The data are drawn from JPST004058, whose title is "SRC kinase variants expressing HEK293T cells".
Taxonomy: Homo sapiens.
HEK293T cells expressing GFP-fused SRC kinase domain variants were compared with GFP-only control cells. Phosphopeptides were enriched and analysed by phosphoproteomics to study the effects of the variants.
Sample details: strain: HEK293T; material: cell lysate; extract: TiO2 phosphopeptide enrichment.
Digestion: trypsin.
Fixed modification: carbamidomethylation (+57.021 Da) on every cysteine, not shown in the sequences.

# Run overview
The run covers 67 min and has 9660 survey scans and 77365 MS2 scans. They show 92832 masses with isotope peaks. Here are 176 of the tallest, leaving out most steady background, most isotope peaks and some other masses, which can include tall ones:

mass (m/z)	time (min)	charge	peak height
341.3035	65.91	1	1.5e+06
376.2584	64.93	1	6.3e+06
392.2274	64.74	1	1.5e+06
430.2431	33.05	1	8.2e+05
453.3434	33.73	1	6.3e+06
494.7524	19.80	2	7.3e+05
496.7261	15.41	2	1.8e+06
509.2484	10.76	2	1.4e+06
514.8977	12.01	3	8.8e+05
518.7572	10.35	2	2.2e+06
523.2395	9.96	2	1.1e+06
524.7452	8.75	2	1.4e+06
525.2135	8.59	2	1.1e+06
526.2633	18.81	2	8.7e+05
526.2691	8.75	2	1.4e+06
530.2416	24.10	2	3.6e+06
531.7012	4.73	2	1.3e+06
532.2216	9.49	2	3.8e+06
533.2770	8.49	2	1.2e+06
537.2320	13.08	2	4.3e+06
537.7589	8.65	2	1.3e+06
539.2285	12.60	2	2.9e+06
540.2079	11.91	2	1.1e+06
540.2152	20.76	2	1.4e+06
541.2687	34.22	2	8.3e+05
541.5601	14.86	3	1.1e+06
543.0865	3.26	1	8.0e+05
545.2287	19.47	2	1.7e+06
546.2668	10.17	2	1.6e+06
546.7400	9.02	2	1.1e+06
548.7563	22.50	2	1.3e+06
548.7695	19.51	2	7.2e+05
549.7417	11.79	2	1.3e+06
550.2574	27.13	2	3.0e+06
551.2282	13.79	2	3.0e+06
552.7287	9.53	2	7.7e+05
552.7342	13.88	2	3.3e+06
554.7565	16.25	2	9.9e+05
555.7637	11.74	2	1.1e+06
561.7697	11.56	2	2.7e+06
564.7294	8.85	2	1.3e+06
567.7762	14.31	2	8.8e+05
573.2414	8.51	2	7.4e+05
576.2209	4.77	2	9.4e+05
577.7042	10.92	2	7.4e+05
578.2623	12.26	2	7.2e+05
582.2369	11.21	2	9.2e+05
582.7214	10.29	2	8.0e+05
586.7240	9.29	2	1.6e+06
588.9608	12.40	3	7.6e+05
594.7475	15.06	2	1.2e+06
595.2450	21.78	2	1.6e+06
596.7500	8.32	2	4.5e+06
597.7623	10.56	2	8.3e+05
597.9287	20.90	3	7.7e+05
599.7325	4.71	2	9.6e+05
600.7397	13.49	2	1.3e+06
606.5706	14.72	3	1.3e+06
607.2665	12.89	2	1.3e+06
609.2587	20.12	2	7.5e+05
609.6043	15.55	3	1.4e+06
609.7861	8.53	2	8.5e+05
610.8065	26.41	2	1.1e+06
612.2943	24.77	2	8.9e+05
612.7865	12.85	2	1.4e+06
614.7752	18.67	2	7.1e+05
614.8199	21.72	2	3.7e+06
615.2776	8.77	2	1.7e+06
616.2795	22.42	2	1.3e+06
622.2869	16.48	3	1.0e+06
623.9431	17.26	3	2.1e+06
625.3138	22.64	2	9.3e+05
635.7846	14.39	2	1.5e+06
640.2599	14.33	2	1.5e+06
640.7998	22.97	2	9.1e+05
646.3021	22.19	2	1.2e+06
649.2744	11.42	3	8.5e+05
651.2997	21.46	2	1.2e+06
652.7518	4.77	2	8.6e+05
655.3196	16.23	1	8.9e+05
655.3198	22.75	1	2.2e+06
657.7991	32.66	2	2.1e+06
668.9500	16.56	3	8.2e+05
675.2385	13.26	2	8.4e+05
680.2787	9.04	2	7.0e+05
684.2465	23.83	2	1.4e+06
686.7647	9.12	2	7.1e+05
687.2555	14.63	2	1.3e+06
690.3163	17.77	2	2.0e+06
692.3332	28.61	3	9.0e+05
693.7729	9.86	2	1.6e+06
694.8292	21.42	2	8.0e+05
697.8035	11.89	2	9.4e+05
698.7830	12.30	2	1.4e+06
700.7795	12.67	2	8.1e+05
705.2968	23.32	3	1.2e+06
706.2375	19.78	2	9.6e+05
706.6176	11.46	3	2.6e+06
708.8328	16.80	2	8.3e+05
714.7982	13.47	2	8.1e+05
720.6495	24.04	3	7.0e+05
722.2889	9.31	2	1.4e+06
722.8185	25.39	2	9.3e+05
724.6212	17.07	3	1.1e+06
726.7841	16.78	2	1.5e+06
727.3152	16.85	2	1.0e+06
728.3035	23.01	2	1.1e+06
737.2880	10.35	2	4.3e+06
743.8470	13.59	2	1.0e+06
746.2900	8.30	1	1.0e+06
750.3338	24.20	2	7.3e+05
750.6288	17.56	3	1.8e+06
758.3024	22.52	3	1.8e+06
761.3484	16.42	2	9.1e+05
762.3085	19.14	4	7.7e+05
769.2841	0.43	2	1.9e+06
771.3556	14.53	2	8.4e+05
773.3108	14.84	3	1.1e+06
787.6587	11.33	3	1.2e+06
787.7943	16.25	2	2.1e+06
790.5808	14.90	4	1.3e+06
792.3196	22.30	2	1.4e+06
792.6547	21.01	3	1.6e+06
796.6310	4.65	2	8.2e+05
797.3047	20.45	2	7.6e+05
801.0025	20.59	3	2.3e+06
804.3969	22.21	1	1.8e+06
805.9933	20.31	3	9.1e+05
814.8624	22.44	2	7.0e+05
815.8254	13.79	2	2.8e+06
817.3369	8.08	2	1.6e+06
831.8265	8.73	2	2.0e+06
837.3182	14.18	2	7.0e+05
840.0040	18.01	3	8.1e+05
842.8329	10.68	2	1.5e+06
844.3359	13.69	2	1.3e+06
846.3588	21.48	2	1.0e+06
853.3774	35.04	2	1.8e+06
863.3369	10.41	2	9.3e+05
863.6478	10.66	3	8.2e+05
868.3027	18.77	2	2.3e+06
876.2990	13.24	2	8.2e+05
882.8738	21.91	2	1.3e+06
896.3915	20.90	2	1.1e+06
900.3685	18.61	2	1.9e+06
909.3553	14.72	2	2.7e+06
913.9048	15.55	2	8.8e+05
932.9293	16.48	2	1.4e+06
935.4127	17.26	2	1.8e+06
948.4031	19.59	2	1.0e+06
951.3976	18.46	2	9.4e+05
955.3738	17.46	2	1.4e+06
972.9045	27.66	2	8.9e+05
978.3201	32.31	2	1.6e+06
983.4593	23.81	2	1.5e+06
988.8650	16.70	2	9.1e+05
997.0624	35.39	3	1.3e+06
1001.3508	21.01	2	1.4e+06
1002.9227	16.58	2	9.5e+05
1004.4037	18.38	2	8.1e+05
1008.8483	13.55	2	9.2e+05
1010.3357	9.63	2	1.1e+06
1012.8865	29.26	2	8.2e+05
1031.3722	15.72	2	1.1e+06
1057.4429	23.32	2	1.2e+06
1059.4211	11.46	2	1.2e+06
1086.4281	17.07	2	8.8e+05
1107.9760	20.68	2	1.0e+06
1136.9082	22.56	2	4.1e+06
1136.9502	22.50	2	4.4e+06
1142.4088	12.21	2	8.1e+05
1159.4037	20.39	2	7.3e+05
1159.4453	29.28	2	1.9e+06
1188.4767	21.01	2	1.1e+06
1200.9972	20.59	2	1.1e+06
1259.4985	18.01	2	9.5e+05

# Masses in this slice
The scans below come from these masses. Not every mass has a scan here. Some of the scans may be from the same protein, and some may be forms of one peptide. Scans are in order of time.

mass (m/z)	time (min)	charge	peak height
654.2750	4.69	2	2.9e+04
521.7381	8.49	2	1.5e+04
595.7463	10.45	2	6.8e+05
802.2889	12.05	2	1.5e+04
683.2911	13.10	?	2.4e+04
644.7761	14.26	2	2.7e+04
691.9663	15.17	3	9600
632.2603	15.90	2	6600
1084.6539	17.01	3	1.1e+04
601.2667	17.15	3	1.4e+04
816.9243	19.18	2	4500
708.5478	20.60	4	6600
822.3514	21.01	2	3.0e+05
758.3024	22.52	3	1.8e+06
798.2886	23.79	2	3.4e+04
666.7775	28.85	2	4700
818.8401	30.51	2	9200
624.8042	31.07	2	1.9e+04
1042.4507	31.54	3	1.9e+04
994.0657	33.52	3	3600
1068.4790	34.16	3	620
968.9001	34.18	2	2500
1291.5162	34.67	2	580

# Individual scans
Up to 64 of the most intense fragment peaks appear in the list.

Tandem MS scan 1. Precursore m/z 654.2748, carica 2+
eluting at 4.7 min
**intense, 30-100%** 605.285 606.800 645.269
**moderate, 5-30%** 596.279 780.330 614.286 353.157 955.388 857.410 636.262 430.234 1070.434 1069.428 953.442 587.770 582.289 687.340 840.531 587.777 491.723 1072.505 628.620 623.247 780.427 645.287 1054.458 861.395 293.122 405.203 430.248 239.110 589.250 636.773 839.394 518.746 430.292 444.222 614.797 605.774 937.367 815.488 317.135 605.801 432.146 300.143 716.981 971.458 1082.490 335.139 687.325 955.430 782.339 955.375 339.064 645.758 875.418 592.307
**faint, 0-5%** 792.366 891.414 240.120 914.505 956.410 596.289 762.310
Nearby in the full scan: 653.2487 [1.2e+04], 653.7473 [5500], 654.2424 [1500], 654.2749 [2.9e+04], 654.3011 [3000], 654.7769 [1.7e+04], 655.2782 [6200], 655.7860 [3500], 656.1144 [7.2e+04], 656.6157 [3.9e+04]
Proposed sequence: HTNPSSSS(+79.97)PGTR - 60%; HTNPSSS(+79.97)SPGTR - 10%; HTNPSS(+79.97)SSPGTR - 10%; something unlisted - 20%
Matched peaks (best match): 430.234 y4, 955.388 y9, 1069.428 y10, 239.110 b2, 353.157 b3, 857.410 y9-H3PO4, 937.367 y9-H2O, 971.458 y10-H3PO4, 1072.505 y11-H3PO4, 780.330 b8-H3PO4, 605.285 prec-H3PO4²⁺, 645.269 prec-H2O²⁺, 645.758 prec-NH3²⁺, 1070.434 y10 isotope

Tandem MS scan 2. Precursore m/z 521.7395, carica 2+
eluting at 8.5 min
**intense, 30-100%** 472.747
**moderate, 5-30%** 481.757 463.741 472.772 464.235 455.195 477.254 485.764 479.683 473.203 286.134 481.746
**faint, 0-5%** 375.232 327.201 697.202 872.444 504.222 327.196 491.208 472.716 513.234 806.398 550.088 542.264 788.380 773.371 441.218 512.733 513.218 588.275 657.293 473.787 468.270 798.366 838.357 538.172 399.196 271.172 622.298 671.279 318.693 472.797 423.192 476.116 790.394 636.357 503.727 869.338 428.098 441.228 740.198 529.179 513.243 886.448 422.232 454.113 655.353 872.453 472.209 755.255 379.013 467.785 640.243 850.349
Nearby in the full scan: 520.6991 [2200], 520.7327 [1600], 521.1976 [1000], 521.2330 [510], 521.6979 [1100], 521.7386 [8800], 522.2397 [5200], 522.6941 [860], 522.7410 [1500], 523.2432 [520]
Proposed sequence: RTNSES(+79.97)LR - 65%; RTNS(+79.97)ESLR - 30%
Matched peaks (best match): 455.195 y3, 671.279 y5, 588.275 b5, 271.172 y2-NH3, 788.380 y7-H3PO4, 869.338 y7-NH3, 441.218 b4-H2O, 657.293 b6-H3PO4, 850.349 b7-H2O, 472.747 prec-H3PO4²⁺, 512.733 prec-H2O²⁺, 513.218 prec-NH3²⁺, 513.234 prec-H2O²⁺ isotope

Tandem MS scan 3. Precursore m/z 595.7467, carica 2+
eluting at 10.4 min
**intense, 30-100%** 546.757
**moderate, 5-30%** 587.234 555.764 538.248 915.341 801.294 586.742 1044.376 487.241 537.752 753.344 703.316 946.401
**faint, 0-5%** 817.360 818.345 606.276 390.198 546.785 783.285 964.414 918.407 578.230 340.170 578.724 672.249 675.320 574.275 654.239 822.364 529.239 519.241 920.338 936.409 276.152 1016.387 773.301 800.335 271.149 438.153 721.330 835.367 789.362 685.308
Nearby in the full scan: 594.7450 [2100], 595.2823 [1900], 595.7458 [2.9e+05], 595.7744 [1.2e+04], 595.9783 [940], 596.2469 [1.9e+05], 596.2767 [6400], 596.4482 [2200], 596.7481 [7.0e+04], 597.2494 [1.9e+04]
Proposed sequence: RNS(+79.97)FSENEK - 99%
Matched peaks: 276.152 y2, 390.198 y3, 519.241 y4, 606.276 y5, 753.344 y6, 920.338 y7, 271.149 b2, 438.153 b3, 672.249 b5, 801.294 b6, 915.341 b7, 1044.376 b8, 822.364 y7-H3PO4, 936.409 y8-H3PO4, 1016.387 y8-H2O, 340.170 b3-H3PO4, 487.241 b4-H3PO4, 574.275 b5-H3PO4, 654.239 b5-H2O, 703.316 b6-H3PO4, 783.285 b6-H2O, 817.360 b7-H3PO4, 946.401 b8-H3PO4, 773.301 a6, 546.757 prec-H3PO4²⁺, 586.742 prec-H2O²⁺, 587.234 prec-NH3²⁺

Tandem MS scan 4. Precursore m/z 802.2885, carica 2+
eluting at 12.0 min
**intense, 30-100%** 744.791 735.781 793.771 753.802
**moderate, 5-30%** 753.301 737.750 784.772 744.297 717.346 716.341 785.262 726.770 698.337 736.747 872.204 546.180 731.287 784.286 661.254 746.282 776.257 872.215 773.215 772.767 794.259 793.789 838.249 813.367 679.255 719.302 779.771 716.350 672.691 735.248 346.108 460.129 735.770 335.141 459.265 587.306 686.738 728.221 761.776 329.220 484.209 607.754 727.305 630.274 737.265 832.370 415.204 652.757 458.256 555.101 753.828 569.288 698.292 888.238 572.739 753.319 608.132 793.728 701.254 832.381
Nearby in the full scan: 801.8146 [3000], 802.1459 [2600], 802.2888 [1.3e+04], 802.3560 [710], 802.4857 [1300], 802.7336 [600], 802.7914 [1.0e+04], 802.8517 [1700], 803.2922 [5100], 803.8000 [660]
Proposed sequence: IGISSEENDDNS(+79.97)DE - 60%; something unlisted - 40%
Matched peaks: 888.238 y7, 458.256 b5, 587.306 b6, 716.350 b7, 569.288 b6-H2O, 698.337 b7-H2O, 813.367 b8-NH3, 753.301 prec-H3PO4²⁺, 793.771 prec-NH3²⁺, 753.802 prec-H3PO4²⁺ isotope

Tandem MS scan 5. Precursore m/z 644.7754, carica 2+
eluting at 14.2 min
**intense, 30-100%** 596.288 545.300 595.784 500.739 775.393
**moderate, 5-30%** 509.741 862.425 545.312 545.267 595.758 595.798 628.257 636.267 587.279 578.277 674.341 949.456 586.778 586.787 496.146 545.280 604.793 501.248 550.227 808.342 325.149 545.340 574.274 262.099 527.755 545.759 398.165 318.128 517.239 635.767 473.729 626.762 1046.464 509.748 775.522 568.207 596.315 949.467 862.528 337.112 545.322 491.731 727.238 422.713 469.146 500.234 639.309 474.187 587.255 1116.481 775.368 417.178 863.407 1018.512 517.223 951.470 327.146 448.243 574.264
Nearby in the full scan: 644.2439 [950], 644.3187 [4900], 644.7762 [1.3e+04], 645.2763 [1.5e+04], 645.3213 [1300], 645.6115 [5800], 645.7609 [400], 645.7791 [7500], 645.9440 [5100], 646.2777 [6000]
Proposed sequence: TAS(+79.97)SSTEPSVSR - 85%; T(+79.97)ASSSTEPSVSR - 5%
Matched peaks (best match): 448.243 y4, 545.300 y5, 674.341 y6, 775.393 y7, 862.425 y8, 949.456 y9, 422.713 y8-H2O²⁺, 509.741 y10-H3PO4²⁺, 550.227 y10-NH3²⁺, 545.267 y11-H3PO4²⁺, 496.146 b5-H2O, 517.223 b6-H3PO4, 595.784 prec-H3PO4²⁺, 635.767 prec-H2O²⁺, 636.267 prec-NH3²⁺, 318.128 internal STE, 596.288 prec-H3PO4²⁺ isotope

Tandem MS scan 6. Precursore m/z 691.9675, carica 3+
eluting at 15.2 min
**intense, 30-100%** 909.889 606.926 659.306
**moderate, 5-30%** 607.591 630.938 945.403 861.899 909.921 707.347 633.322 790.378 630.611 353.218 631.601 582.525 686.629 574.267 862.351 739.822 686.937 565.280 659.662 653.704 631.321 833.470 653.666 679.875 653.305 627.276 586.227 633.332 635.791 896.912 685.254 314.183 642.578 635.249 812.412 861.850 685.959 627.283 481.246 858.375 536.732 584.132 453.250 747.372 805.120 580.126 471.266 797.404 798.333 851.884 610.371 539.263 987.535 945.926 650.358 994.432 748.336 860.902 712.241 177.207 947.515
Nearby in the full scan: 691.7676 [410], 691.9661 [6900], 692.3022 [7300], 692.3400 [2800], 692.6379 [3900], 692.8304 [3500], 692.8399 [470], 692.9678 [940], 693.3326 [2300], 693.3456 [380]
Proposed sequence: SPAPGAPTRS(+79.97)PST(+79.97)PAKS(+79.97)PK - 30%; SPAPGAPTRS(+79.97)PS(+79.97)TPAKS(+79.97)PK - 5%; something unlisted - 65%
Matched peaks (best match): 539.263 y4, 707.347 y6, 536.732 y9²⁺, 909.889 y16²⁺, 606.926 y16³⁺, 945.403 y17²⁺, 630.611 y17³⁺, 481.246 b6, 790.378 y7-H3PO4, 748.336 y13-H3PO4²⁺, 860.902 y16-H3PO4²⁺, 453.250 a6, 659.306 prec-H3PO4³⁺, 685.959 prec-H2O³⁺

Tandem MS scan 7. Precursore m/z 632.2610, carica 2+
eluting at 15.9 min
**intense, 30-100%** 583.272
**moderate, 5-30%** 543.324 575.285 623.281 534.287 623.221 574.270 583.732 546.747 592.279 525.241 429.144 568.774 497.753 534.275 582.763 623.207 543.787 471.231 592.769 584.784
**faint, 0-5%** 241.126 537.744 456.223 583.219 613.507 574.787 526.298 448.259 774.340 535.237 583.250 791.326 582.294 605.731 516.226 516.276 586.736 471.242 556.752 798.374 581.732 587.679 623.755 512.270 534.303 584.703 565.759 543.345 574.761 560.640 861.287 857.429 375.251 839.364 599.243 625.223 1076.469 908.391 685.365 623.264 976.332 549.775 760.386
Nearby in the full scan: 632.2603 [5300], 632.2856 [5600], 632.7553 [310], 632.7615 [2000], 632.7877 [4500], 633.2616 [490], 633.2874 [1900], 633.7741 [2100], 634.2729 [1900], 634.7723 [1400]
Proposed sequence: TRS(+79.97)ES(+79.97)PASLR - 90%; T(+79.97)RSES(+79.97)PASLR - 5%
Matched peaks (best match): 543.324 y5, 839.364 y7, 581.732 y9²⁺, 976.332 b8, 526.298 y5-NH3, 908.391 y8-H3PO4, 241.126 b2-NH3, 456.223 b4-H3PO4, 623.221 b5-H3PO4, 583.272 prec-H3PO4²⁺, 623.264 prec-H2O²⁺, 623.755 prec-NH3²⁺

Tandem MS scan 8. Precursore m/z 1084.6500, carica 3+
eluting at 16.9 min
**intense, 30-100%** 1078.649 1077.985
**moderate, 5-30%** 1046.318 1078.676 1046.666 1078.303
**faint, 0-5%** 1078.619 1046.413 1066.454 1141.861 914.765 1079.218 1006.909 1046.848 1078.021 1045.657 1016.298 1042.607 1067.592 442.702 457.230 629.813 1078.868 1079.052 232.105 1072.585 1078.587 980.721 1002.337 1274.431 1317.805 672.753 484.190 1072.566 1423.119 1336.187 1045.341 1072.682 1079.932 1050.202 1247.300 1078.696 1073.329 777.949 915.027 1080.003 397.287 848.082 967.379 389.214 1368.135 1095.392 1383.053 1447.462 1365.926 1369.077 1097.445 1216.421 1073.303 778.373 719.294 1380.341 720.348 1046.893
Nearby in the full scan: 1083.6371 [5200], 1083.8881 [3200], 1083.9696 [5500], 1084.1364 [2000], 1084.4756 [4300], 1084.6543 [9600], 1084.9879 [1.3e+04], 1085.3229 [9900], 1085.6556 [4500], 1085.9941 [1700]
Proposed sequence: unidentified

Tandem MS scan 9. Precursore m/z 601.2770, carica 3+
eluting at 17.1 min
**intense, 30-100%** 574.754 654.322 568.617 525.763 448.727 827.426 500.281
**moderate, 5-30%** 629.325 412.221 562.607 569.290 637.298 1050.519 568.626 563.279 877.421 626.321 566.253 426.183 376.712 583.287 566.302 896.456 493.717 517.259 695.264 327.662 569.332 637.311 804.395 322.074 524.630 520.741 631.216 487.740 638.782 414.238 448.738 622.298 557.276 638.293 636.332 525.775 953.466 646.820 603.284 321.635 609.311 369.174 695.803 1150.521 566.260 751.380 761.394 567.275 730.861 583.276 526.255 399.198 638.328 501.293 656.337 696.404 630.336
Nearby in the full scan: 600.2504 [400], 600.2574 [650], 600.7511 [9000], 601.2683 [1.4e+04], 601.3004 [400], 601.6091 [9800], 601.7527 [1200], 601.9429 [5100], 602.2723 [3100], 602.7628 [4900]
Proposed sequence: PSQVNGAPGS(+79.97)PTEPAGQK - 99%
Matched peaks: 500.281 y5, 629.325 y6, 827.426 y8, 574.754 y11²⁺, 638.782 y13²⁺, 695.803 y14²⁺, 412.221 b4, 526.255 b5, 583.287 b6, 654.322 b7, 751.380 b8, 896.456 y9-H3PO4, 448.727 y9-H3PO4²⁺, 953.466 y10-H3PO4, 1050.519 y11-H3PO4, 525.763 y11-H3PO4²⁺, 646.820 y14-H3PO4²⁺, 566.260 b6-NH3, 637.298 b7-NH3, 877.421 b10-H3PO4, 568.617 prec-H3PO4³⁺, 399.198 internal QVNG

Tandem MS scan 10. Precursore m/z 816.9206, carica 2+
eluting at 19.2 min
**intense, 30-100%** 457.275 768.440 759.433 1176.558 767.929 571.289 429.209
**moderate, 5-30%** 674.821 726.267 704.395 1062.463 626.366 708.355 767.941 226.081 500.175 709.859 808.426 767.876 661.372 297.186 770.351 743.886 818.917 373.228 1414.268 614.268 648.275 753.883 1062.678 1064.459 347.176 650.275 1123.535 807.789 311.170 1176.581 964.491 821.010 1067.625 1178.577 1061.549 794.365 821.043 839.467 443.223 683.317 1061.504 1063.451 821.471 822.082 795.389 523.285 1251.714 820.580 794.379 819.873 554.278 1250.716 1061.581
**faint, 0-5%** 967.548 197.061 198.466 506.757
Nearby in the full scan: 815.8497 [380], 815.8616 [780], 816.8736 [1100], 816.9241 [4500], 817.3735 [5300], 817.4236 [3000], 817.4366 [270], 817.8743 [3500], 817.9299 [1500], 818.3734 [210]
Proposed sequence: KS(+79.97)SPSVKPAVDPAAAK - 55%; KSS(+79.97)PSVKPAVDPAAAK - 35%
Matched peaks (best match): 457.275 y5, 839.467 y9, 967.548 y10, 1250.716 y13, 794.379 b7, 1061.549 b10, 1176.558 b11, 708.355 b14²⁺, 648.275 b6-H2O, 767.929 prec-H3PO4²⁺, 311.170 internal PAAA, 1251.714 y13 isotope

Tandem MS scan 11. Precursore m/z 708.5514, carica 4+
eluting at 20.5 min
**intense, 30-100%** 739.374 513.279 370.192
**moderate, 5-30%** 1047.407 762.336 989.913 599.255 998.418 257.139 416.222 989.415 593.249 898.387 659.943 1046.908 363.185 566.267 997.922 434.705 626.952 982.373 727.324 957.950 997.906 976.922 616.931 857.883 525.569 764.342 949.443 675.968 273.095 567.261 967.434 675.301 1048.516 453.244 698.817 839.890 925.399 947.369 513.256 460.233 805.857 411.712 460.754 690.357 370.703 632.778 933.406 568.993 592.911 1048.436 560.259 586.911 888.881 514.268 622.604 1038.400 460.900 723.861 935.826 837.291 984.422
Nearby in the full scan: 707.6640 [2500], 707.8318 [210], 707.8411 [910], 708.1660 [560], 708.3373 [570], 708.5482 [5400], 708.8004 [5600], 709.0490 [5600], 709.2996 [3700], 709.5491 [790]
Proposed sequence: RREEGPPPPS(+79.97)PDGASS(+79.97)DAEPEPPSGR - 55%; RREEGPPPPS(+79.97)PDGAS(+79.97)SDAEPEPPSGR - 35%
Matched peaks (best match): 416.222 y4, 513.279 y5, 257.139 y5²⁺, 739.374 y7, 370.192 y7²⁺, 434.705 y8²⁺, 363.185 b6²⁺, 411.712 b7²⁺, 460.233 b8²⁺, 762.336 b14²⁺, 805.857 b15²⁺, 982.373 b18²⁺, 1046.908 b19²⁺, 727.324 y15-H3PO4²⁺, 933.406 b18-H3PO4²⁺, 997.922 b19-H3PO4²⁺, 1038.400 b19-NH3²⁺, 998.418 b19-H3PO4²⁺ isotope, 1047.407 b19²⁺ isotope

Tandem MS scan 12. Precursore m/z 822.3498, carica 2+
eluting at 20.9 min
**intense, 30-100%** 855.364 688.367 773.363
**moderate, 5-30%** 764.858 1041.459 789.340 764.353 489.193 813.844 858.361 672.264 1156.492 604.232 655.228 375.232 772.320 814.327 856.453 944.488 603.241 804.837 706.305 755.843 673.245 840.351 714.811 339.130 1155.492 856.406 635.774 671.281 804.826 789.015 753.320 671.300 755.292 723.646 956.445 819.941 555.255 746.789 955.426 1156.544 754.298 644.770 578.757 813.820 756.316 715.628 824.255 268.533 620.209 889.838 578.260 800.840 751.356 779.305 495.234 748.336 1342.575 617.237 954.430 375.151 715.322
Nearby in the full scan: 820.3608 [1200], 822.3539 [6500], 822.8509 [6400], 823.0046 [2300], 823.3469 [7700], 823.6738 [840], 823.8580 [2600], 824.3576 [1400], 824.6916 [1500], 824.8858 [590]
Proposed sequence: ESSANNSVS(+79.97)PSESLR - 95%
Matched peaks: 375.232 y3, 688.367 y6, 855.364 y7, 954.430 y8, 1041.459 y9, 1155.492 y10, 578.260 y10²⁺, 375.151 b4, 489.193 b5, 603.241 b6, 789.340 b8, 856.453 y8-H3PO4, 672.264 b7-H2O, 673.245 b7-NH3, 772.320 b8-NH3, 858.361 b9-H3PO4, 955.426 b10-H3PO4, 773.363 prec-H3PO4²⁺, 813.844 prec-NH3²⁺, 578.757 y10²⁺ isotope

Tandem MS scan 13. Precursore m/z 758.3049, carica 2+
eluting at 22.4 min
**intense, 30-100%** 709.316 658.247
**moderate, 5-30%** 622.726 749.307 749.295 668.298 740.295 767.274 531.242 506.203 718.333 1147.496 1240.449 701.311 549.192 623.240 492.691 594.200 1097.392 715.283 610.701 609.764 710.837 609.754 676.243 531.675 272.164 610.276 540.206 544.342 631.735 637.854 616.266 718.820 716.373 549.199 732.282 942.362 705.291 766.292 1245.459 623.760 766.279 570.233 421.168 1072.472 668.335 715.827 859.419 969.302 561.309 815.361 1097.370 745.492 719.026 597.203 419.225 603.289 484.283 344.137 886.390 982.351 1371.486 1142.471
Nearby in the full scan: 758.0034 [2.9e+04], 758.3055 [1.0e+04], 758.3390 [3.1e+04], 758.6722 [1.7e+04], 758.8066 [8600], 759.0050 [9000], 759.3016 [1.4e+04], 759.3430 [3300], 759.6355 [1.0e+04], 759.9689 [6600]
Proposed sequence: SLAFDSEHS(+79.97)ADEK - 95%
Matched peaks: 766.279 y6, 982.351 y8, 1097.370 y9, 549.192 y9²⁺, 622.726 y10²⁺, 658.247 y11²⁺, 272.164 b3, 419.225 b4, 1240.449 b11, 531.242 y5-H3PO4, 668.298 y6-H3PO4, 603.289 b6-H2O, 1142.471 b11-H3PO4, 676.243 b12-H2O²⁺, 709.316 prec-H3PO4²⁺, 749.295 prec-H2O²⁺

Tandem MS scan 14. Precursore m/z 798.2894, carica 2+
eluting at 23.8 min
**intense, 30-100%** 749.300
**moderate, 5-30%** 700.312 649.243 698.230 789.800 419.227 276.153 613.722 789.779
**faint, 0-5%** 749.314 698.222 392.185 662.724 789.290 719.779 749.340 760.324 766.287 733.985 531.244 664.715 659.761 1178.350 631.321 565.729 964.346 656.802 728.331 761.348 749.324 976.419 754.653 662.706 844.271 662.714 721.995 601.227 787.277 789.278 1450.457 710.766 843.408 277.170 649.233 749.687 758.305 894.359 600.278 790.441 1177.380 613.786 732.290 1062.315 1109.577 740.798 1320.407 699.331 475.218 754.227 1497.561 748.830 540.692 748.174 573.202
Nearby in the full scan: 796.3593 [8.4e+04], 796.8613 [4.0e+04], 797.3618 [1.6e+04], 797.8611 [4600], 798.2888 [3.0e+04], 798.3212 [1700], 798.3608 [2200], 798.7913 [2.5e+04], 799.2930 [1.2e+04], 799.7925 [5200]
Compared with scan 13, this peptide measures about 79.97 Da heavier. The peaks in common include that scan's b4 and y6. Shifted by that mass, divided by the ion's charge: that scan's b11 to 1320.407, y8 to 1062.315, y10²⁺ to 662.714, y11²⁺ to 698.230.
Proposed sequence: SLAFDS(+79.97)EHS(+79.97)ADEK - 99%
Matched peaks: 276.153 y2, 766.287 y6, 1062.315 y8, 662.714 y10²⁺, 698.230 y11²⁺, 419.227 b4, 1320.407 b11, 531.244 y5-H3PO4, 964.346 y8-H3PO4, 613.722 y10-H3PO4²⁺, 649.243 y11-H3PO4²⁺, 749.300 prec-H3PO4²⁺, 789.278 prec-H2O²⁺, 789.779 prec-NH3²⁺

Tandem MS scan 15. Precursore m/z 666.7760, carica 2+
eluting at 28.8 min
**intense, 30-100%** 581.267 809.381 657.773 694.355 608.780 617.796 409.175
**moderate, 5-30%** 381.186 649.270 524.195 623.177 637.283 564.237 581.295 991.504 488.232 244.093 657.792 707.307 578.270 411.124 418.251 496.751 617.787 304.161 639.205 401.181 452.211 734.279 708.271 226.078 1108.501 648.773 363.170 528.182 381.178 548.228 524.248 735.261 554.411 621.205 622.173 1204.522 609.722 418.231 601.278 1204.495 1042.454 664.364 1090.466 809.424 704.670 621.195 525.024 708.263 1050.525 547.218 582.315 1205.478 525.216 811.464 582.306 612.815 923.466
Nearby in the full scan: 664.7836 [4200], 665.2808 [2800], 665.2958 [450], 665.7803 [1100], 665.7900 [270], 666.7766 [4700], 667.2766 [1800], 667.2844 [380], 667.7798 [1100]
Proposed sequence: QDS(+79.97)LDIYNER - 99%
Matched peaks: 304.161 y2, 581.267 y4, 694.355 y5, 809.381 y6, 1204.495 y9, 244.093 b2, 639.205 b5, 401.181 y3-NH3, 564.237 y4-NH3, 226.078 b2-H2O, 621.195 b5-H2O, 622.173 b5-NH3, 734.279 b6-H2O, 735.261 b6-NH3, 617.787 prec-H3PO4²⁺, 657.773 prec-H2O²⁺

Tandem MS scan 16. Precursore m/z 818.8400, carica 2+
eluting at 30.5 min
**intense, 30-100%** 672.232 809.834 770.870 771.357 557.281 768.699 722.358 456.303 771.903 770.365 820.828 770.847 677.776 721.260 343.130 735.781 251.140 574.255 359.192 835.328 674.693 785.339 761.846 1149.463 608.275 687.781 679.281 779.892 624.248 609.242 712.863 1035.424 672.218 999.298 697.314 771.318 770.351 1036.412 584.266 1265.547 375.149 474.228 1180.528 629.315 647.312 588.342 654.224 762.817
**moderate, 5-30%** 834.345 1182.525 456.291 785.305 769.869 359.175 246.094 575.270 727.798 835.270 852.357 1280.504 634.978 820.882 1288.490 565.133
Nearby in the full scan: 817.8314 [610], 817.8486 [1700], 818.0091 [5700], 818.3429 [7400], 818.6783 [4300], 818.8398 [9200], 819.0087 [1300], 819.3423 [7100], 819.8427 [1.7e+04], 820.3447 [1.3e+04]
Proposed sequence: NMIENSYLS(+79.97)DNTR - 55%; NMIENSYLSDNT(+79.97)R - 45%
Matched peaks (best match): 672.232 y5, 785.305 y6, 1035.424 y8, 1149.463 y9, 246.094 b2, 359.175 b3, 852.357 b7, 574.255 y5-H3PO4, 654.224 y5-H2O, 1180.528 y10-H3PO4, 647.312 y11-H3PO4²⁺, 687.781 y11-NH3²⁺, 834.345 b7-H2O, 835.328 b7-NH3, 809.834 prec-H2O²⁺

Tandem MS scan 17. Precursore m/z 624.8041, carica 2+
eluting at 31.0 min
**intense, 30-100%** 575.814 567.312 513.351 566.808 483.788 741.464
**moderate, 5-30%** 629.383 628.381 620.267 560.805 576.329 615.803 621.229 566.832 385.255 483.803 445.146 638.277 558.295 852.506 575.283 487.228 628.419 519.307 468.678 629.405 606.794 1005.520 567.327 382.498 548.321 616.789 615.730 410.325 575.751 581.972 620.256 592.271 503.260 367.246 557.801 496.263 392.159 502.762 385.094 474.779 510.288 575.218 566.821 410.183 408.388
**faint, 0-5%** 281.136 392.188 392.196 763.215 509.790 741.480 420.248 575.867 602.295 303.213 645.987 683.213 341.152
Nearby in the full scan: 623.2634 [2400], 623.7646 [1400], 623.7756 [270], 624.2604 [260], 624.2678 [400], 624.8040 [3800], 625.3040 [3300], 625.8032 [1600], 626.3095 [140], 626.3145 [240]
Proposed sequence: QS(+79.97)PLDDPLRK - 60%; something unlisted - 40%
Matched peaks: 303.213 y2, 513.351 y4, 628.381 y5, 621.229 b5, 638.277 b6-H3PO4, 502.762 b9-H3PO4²⁺, 575.814 prec-H3PO4²⁺, 615.803 prec-H2O²⁺, 367.246 internal PLR, 503.260 b9-H3PO4²⁺ isotope

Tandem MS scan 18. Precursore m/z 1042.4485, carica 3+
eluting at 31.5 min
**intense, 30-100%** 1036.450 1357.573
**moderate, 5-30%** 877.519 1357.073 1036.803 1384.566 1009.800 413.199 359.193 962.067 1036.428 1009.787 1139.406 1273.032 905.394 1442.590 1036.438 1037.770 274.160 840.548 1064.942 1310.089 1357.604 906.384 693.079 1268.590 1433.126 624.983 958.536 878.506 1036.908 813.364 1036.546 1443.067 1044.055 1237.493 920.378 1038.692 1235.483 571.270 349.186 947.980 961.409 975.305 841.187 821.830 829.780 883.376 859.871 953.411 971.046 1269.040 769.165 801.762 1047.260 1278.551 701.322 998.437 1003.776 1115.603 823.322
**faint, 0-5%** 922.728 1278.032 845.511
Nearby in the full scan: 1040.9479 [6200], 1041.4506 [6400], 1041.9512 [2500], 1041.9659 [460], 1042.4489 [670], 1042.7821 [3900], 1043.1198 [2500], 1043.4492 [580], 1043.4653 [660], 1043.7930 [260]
Proposed sequence: EPSVPASCAVSATYERS(+79.97)PS(+79.97)PAHLPDDPK - 10%; EPSVPASCAVSATY(+79.97)ERS(+79.97)PSPAHLPDDPK - 5%; EPSVPASCAVS(+79.97)ATYERS(+79.97)PSPAHLPDDPK - 5%; EPSVPAS(+79.97)CAVSATYERS(+79.97)PSPAHLPDDPK - 5%; something unlisted - 75%
Matched peaks (best match): 359.193 y3, 571.270 y5, 1273.032 y22²⁺, 1357.073 y24²⁺, 413.199 b4, 1278.032 b23²⁺, 1357.604 y25-H3PO4²⁺, 1269.040 b23-H2O²⁺, 1009.787 prec-H3PO4³⁺, 1036.450 prec-H2O³⁺, 1357.573 y24²⁺ isotope

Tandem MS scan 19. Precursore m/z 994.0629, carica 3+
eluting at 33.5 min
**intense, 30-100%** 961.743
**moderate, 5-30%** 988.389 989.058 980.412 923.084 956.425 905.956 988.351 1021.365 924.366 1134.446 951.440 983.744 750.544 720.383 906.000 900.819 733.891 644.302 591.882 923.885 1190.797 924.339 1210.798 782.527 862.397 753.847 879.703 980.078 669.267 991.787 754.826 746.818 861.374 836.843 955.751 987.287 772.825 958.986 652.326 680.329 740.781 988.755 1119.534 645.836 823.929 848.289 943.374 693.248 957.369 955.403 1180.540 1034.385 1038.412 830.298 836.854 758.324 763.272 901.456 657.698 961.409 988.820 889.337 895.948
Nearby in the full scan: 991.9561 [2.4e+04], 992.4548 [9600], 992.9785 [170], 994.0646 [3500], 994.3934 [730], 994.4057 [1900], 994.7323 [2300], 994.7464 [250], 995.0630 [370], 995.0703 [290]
Proposed sequence: unassigned

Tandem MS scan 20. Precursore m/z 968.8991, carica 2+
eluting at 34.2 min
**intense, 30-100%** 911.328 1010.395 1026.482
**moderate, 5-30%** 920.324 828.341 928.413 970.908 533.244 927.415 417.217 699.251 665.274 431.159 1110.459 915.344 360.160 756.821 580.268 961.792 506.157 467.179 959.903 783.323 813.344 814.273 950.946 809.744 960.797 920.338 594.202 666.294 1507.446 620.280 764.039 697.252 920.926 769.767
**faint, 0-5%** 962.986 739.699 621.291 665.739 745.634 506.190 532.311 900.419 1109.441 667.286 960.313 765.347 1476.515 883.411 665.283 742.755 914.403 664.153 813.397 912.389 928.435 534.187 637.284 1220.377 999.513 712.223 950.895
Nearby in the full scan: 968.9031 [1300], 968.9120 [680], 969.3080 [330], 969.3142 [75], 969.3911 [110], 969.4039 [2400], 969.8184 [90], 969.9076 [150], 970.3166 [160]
Proposed sequence: GYSDEIYVVPDDS(+79.97)QNR - 90%
Matched peaks: 417.217 y3, 699.251 y5, 814.273 y6, 911.328 y7, 1010.395 y8, 1109.441 y9, 665.274 b6, 828.341 b7, 927.415 b8, 1026.482 b9, 813.344 y7-H3PO4, 534.187 b5-H2O, 637.284 a6, 959.903 prec-H2O²⁺

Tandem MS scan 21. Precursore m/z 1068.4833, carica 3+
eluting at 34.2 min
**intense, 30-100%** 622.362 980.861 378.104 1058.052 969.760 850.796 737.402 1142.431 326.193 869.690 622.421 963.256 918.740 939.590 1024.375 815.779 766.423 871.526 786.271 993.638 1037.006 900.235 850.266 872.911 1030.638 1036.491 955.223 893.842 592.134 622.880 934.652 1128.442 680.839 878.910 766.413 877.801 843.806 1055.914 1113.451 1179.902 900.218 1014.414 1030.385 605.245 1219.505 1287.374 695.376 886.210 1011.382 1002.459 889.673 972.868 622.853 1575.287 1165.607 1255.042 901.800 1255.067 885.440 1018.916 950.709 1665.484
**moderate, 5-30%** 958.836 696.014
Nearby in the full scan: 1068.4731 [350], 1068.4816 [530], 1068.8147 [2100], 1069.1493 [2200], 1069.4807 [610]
Proposed sequence: AEPAS(+79.97)PDS(+79.97)PKGSSETETEPPVALAPGPAPTR - 25%; AEPAS(+79.97)PDSPKGSS(+79.97)ETETEPPVALAPGPAPTR - 5%; AEPAS(+79.97)PDSPKGS(+79.97)SETETEPPVALAPGPAPTR - 5%; something unlisted - 65%
Matched peaks (best match): 695.376 y7, 766.423 y8, 622.362 y13²⁺, 737.402 y15²⁺, 980.861 b18²⁺, 1219.505 b23²⁺, 1255.042 b24²⁺

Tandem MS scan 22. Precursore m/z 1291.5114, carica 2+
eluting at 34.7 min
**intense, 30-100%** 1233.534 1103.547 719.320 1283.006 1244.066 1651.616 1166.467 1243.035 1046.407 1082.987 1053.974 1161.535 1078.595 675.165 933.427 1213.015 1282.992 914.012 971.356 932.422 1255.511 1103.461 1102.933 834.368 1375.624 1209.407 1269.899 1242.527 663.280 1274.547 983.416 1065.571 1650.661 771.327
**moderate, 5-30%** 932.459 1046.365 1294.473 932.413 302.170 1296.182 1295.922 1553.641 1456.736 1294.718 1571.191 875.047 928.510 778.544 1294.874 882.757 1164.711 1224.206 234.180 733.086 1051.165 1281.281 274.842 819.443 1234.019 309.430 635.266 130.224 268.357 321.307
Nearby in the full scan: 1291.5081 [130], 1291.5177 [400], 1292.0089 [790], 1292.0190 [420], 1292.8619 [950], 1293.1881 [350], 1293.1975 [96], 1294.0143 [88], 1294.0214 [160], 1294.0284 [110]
Proposed sequence: none found

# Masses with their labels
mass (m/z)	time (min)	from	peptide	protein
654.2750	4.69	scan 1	HTNPSSSS(+79.97)PGTR (site uncertain)	TGFBRAP1
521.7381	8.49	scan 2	RTNSES(+79.97)LR (site uncertain)	ZNF507
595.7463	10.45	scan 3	RNS(+79.97)FSENEK	CWC22
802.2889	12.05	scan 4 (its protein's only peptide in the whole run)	IGISSEENDDNS(+79.97)DE (uncertain)	PRDM15, if the peptide is right (rests on one peptide)
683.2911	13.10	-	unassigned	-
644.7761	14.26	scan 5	TAS(+79.97)SSTEPSVSR (site uncertain)	OSBPL6
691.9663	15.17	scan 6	SPAPGAPTRS(+79.97)PST(+79.97)PAKS(+79.97)PK (only a guess)	MYBBP1A, if the peptide is right
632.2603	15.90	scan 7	TRS(+79.97)ES(+79.97)PASLR (site uncertain)	a variant or close relative of DNMT3B
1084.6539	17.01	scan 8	unassigned	-
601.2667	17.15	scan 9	PSQVNGAPGS(+79.97)PTEPAGQK	MYBBP1A
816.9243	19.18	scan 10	KS(+79.97)SPSVKPAVDPAAAK (site uncertain)	CIAPIN1
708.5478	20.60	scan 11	RREEGPPPPS(+79.97)PDGASS(+79.97)DAEPEPPSGR (site uncertain)	SMC4
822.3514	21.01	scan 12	ESSANNSVS(+79.97)PSESLR	TLE3
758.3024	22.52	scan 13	SLAFDSEHS(+79.97)ADEK	NSD1
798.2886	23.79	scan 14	SLAFDS(+79.97)EHS(+79.97)ADEK	NSD1
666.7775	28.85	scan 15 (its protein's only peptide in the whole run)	QDS(+79.97)LDIYNER	STRIP2 (rests on one peptide)
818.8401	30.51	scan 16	NMIENSYLS(+79.97)DNTR (site uncertain)	ARHGAP5
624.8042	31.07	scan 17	QS(+79.97)PLDDPLRK (uncertain)	TTC7B, if the peptide is right
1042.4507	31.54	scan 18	EPSVPASCAVSATYERS(+79.97)PS(+79.97)PAHLPDDPK (only a guess)	LARP4B, if the peptide is right
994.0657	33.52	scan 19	unassigned	-
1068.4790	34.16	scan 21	AEPAS(+79.97)PDS(+79.97)PKGSSETETEPPVALAPGPAPTR (only a guess)	ESRRA, if the peptide is right
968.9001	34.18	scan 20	GYSDEIYVVPDDS(+79.97)QNR	ARHGAP5
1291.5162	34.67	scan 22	unassigned	-

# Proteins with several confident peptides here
- Scans 16 and 20: 2 peptides of Rho GTPase-activating protein 5 (ARHGAP5, Q13017). These scans cover residues 943-955 and 1103-1118 of its 1502 residues.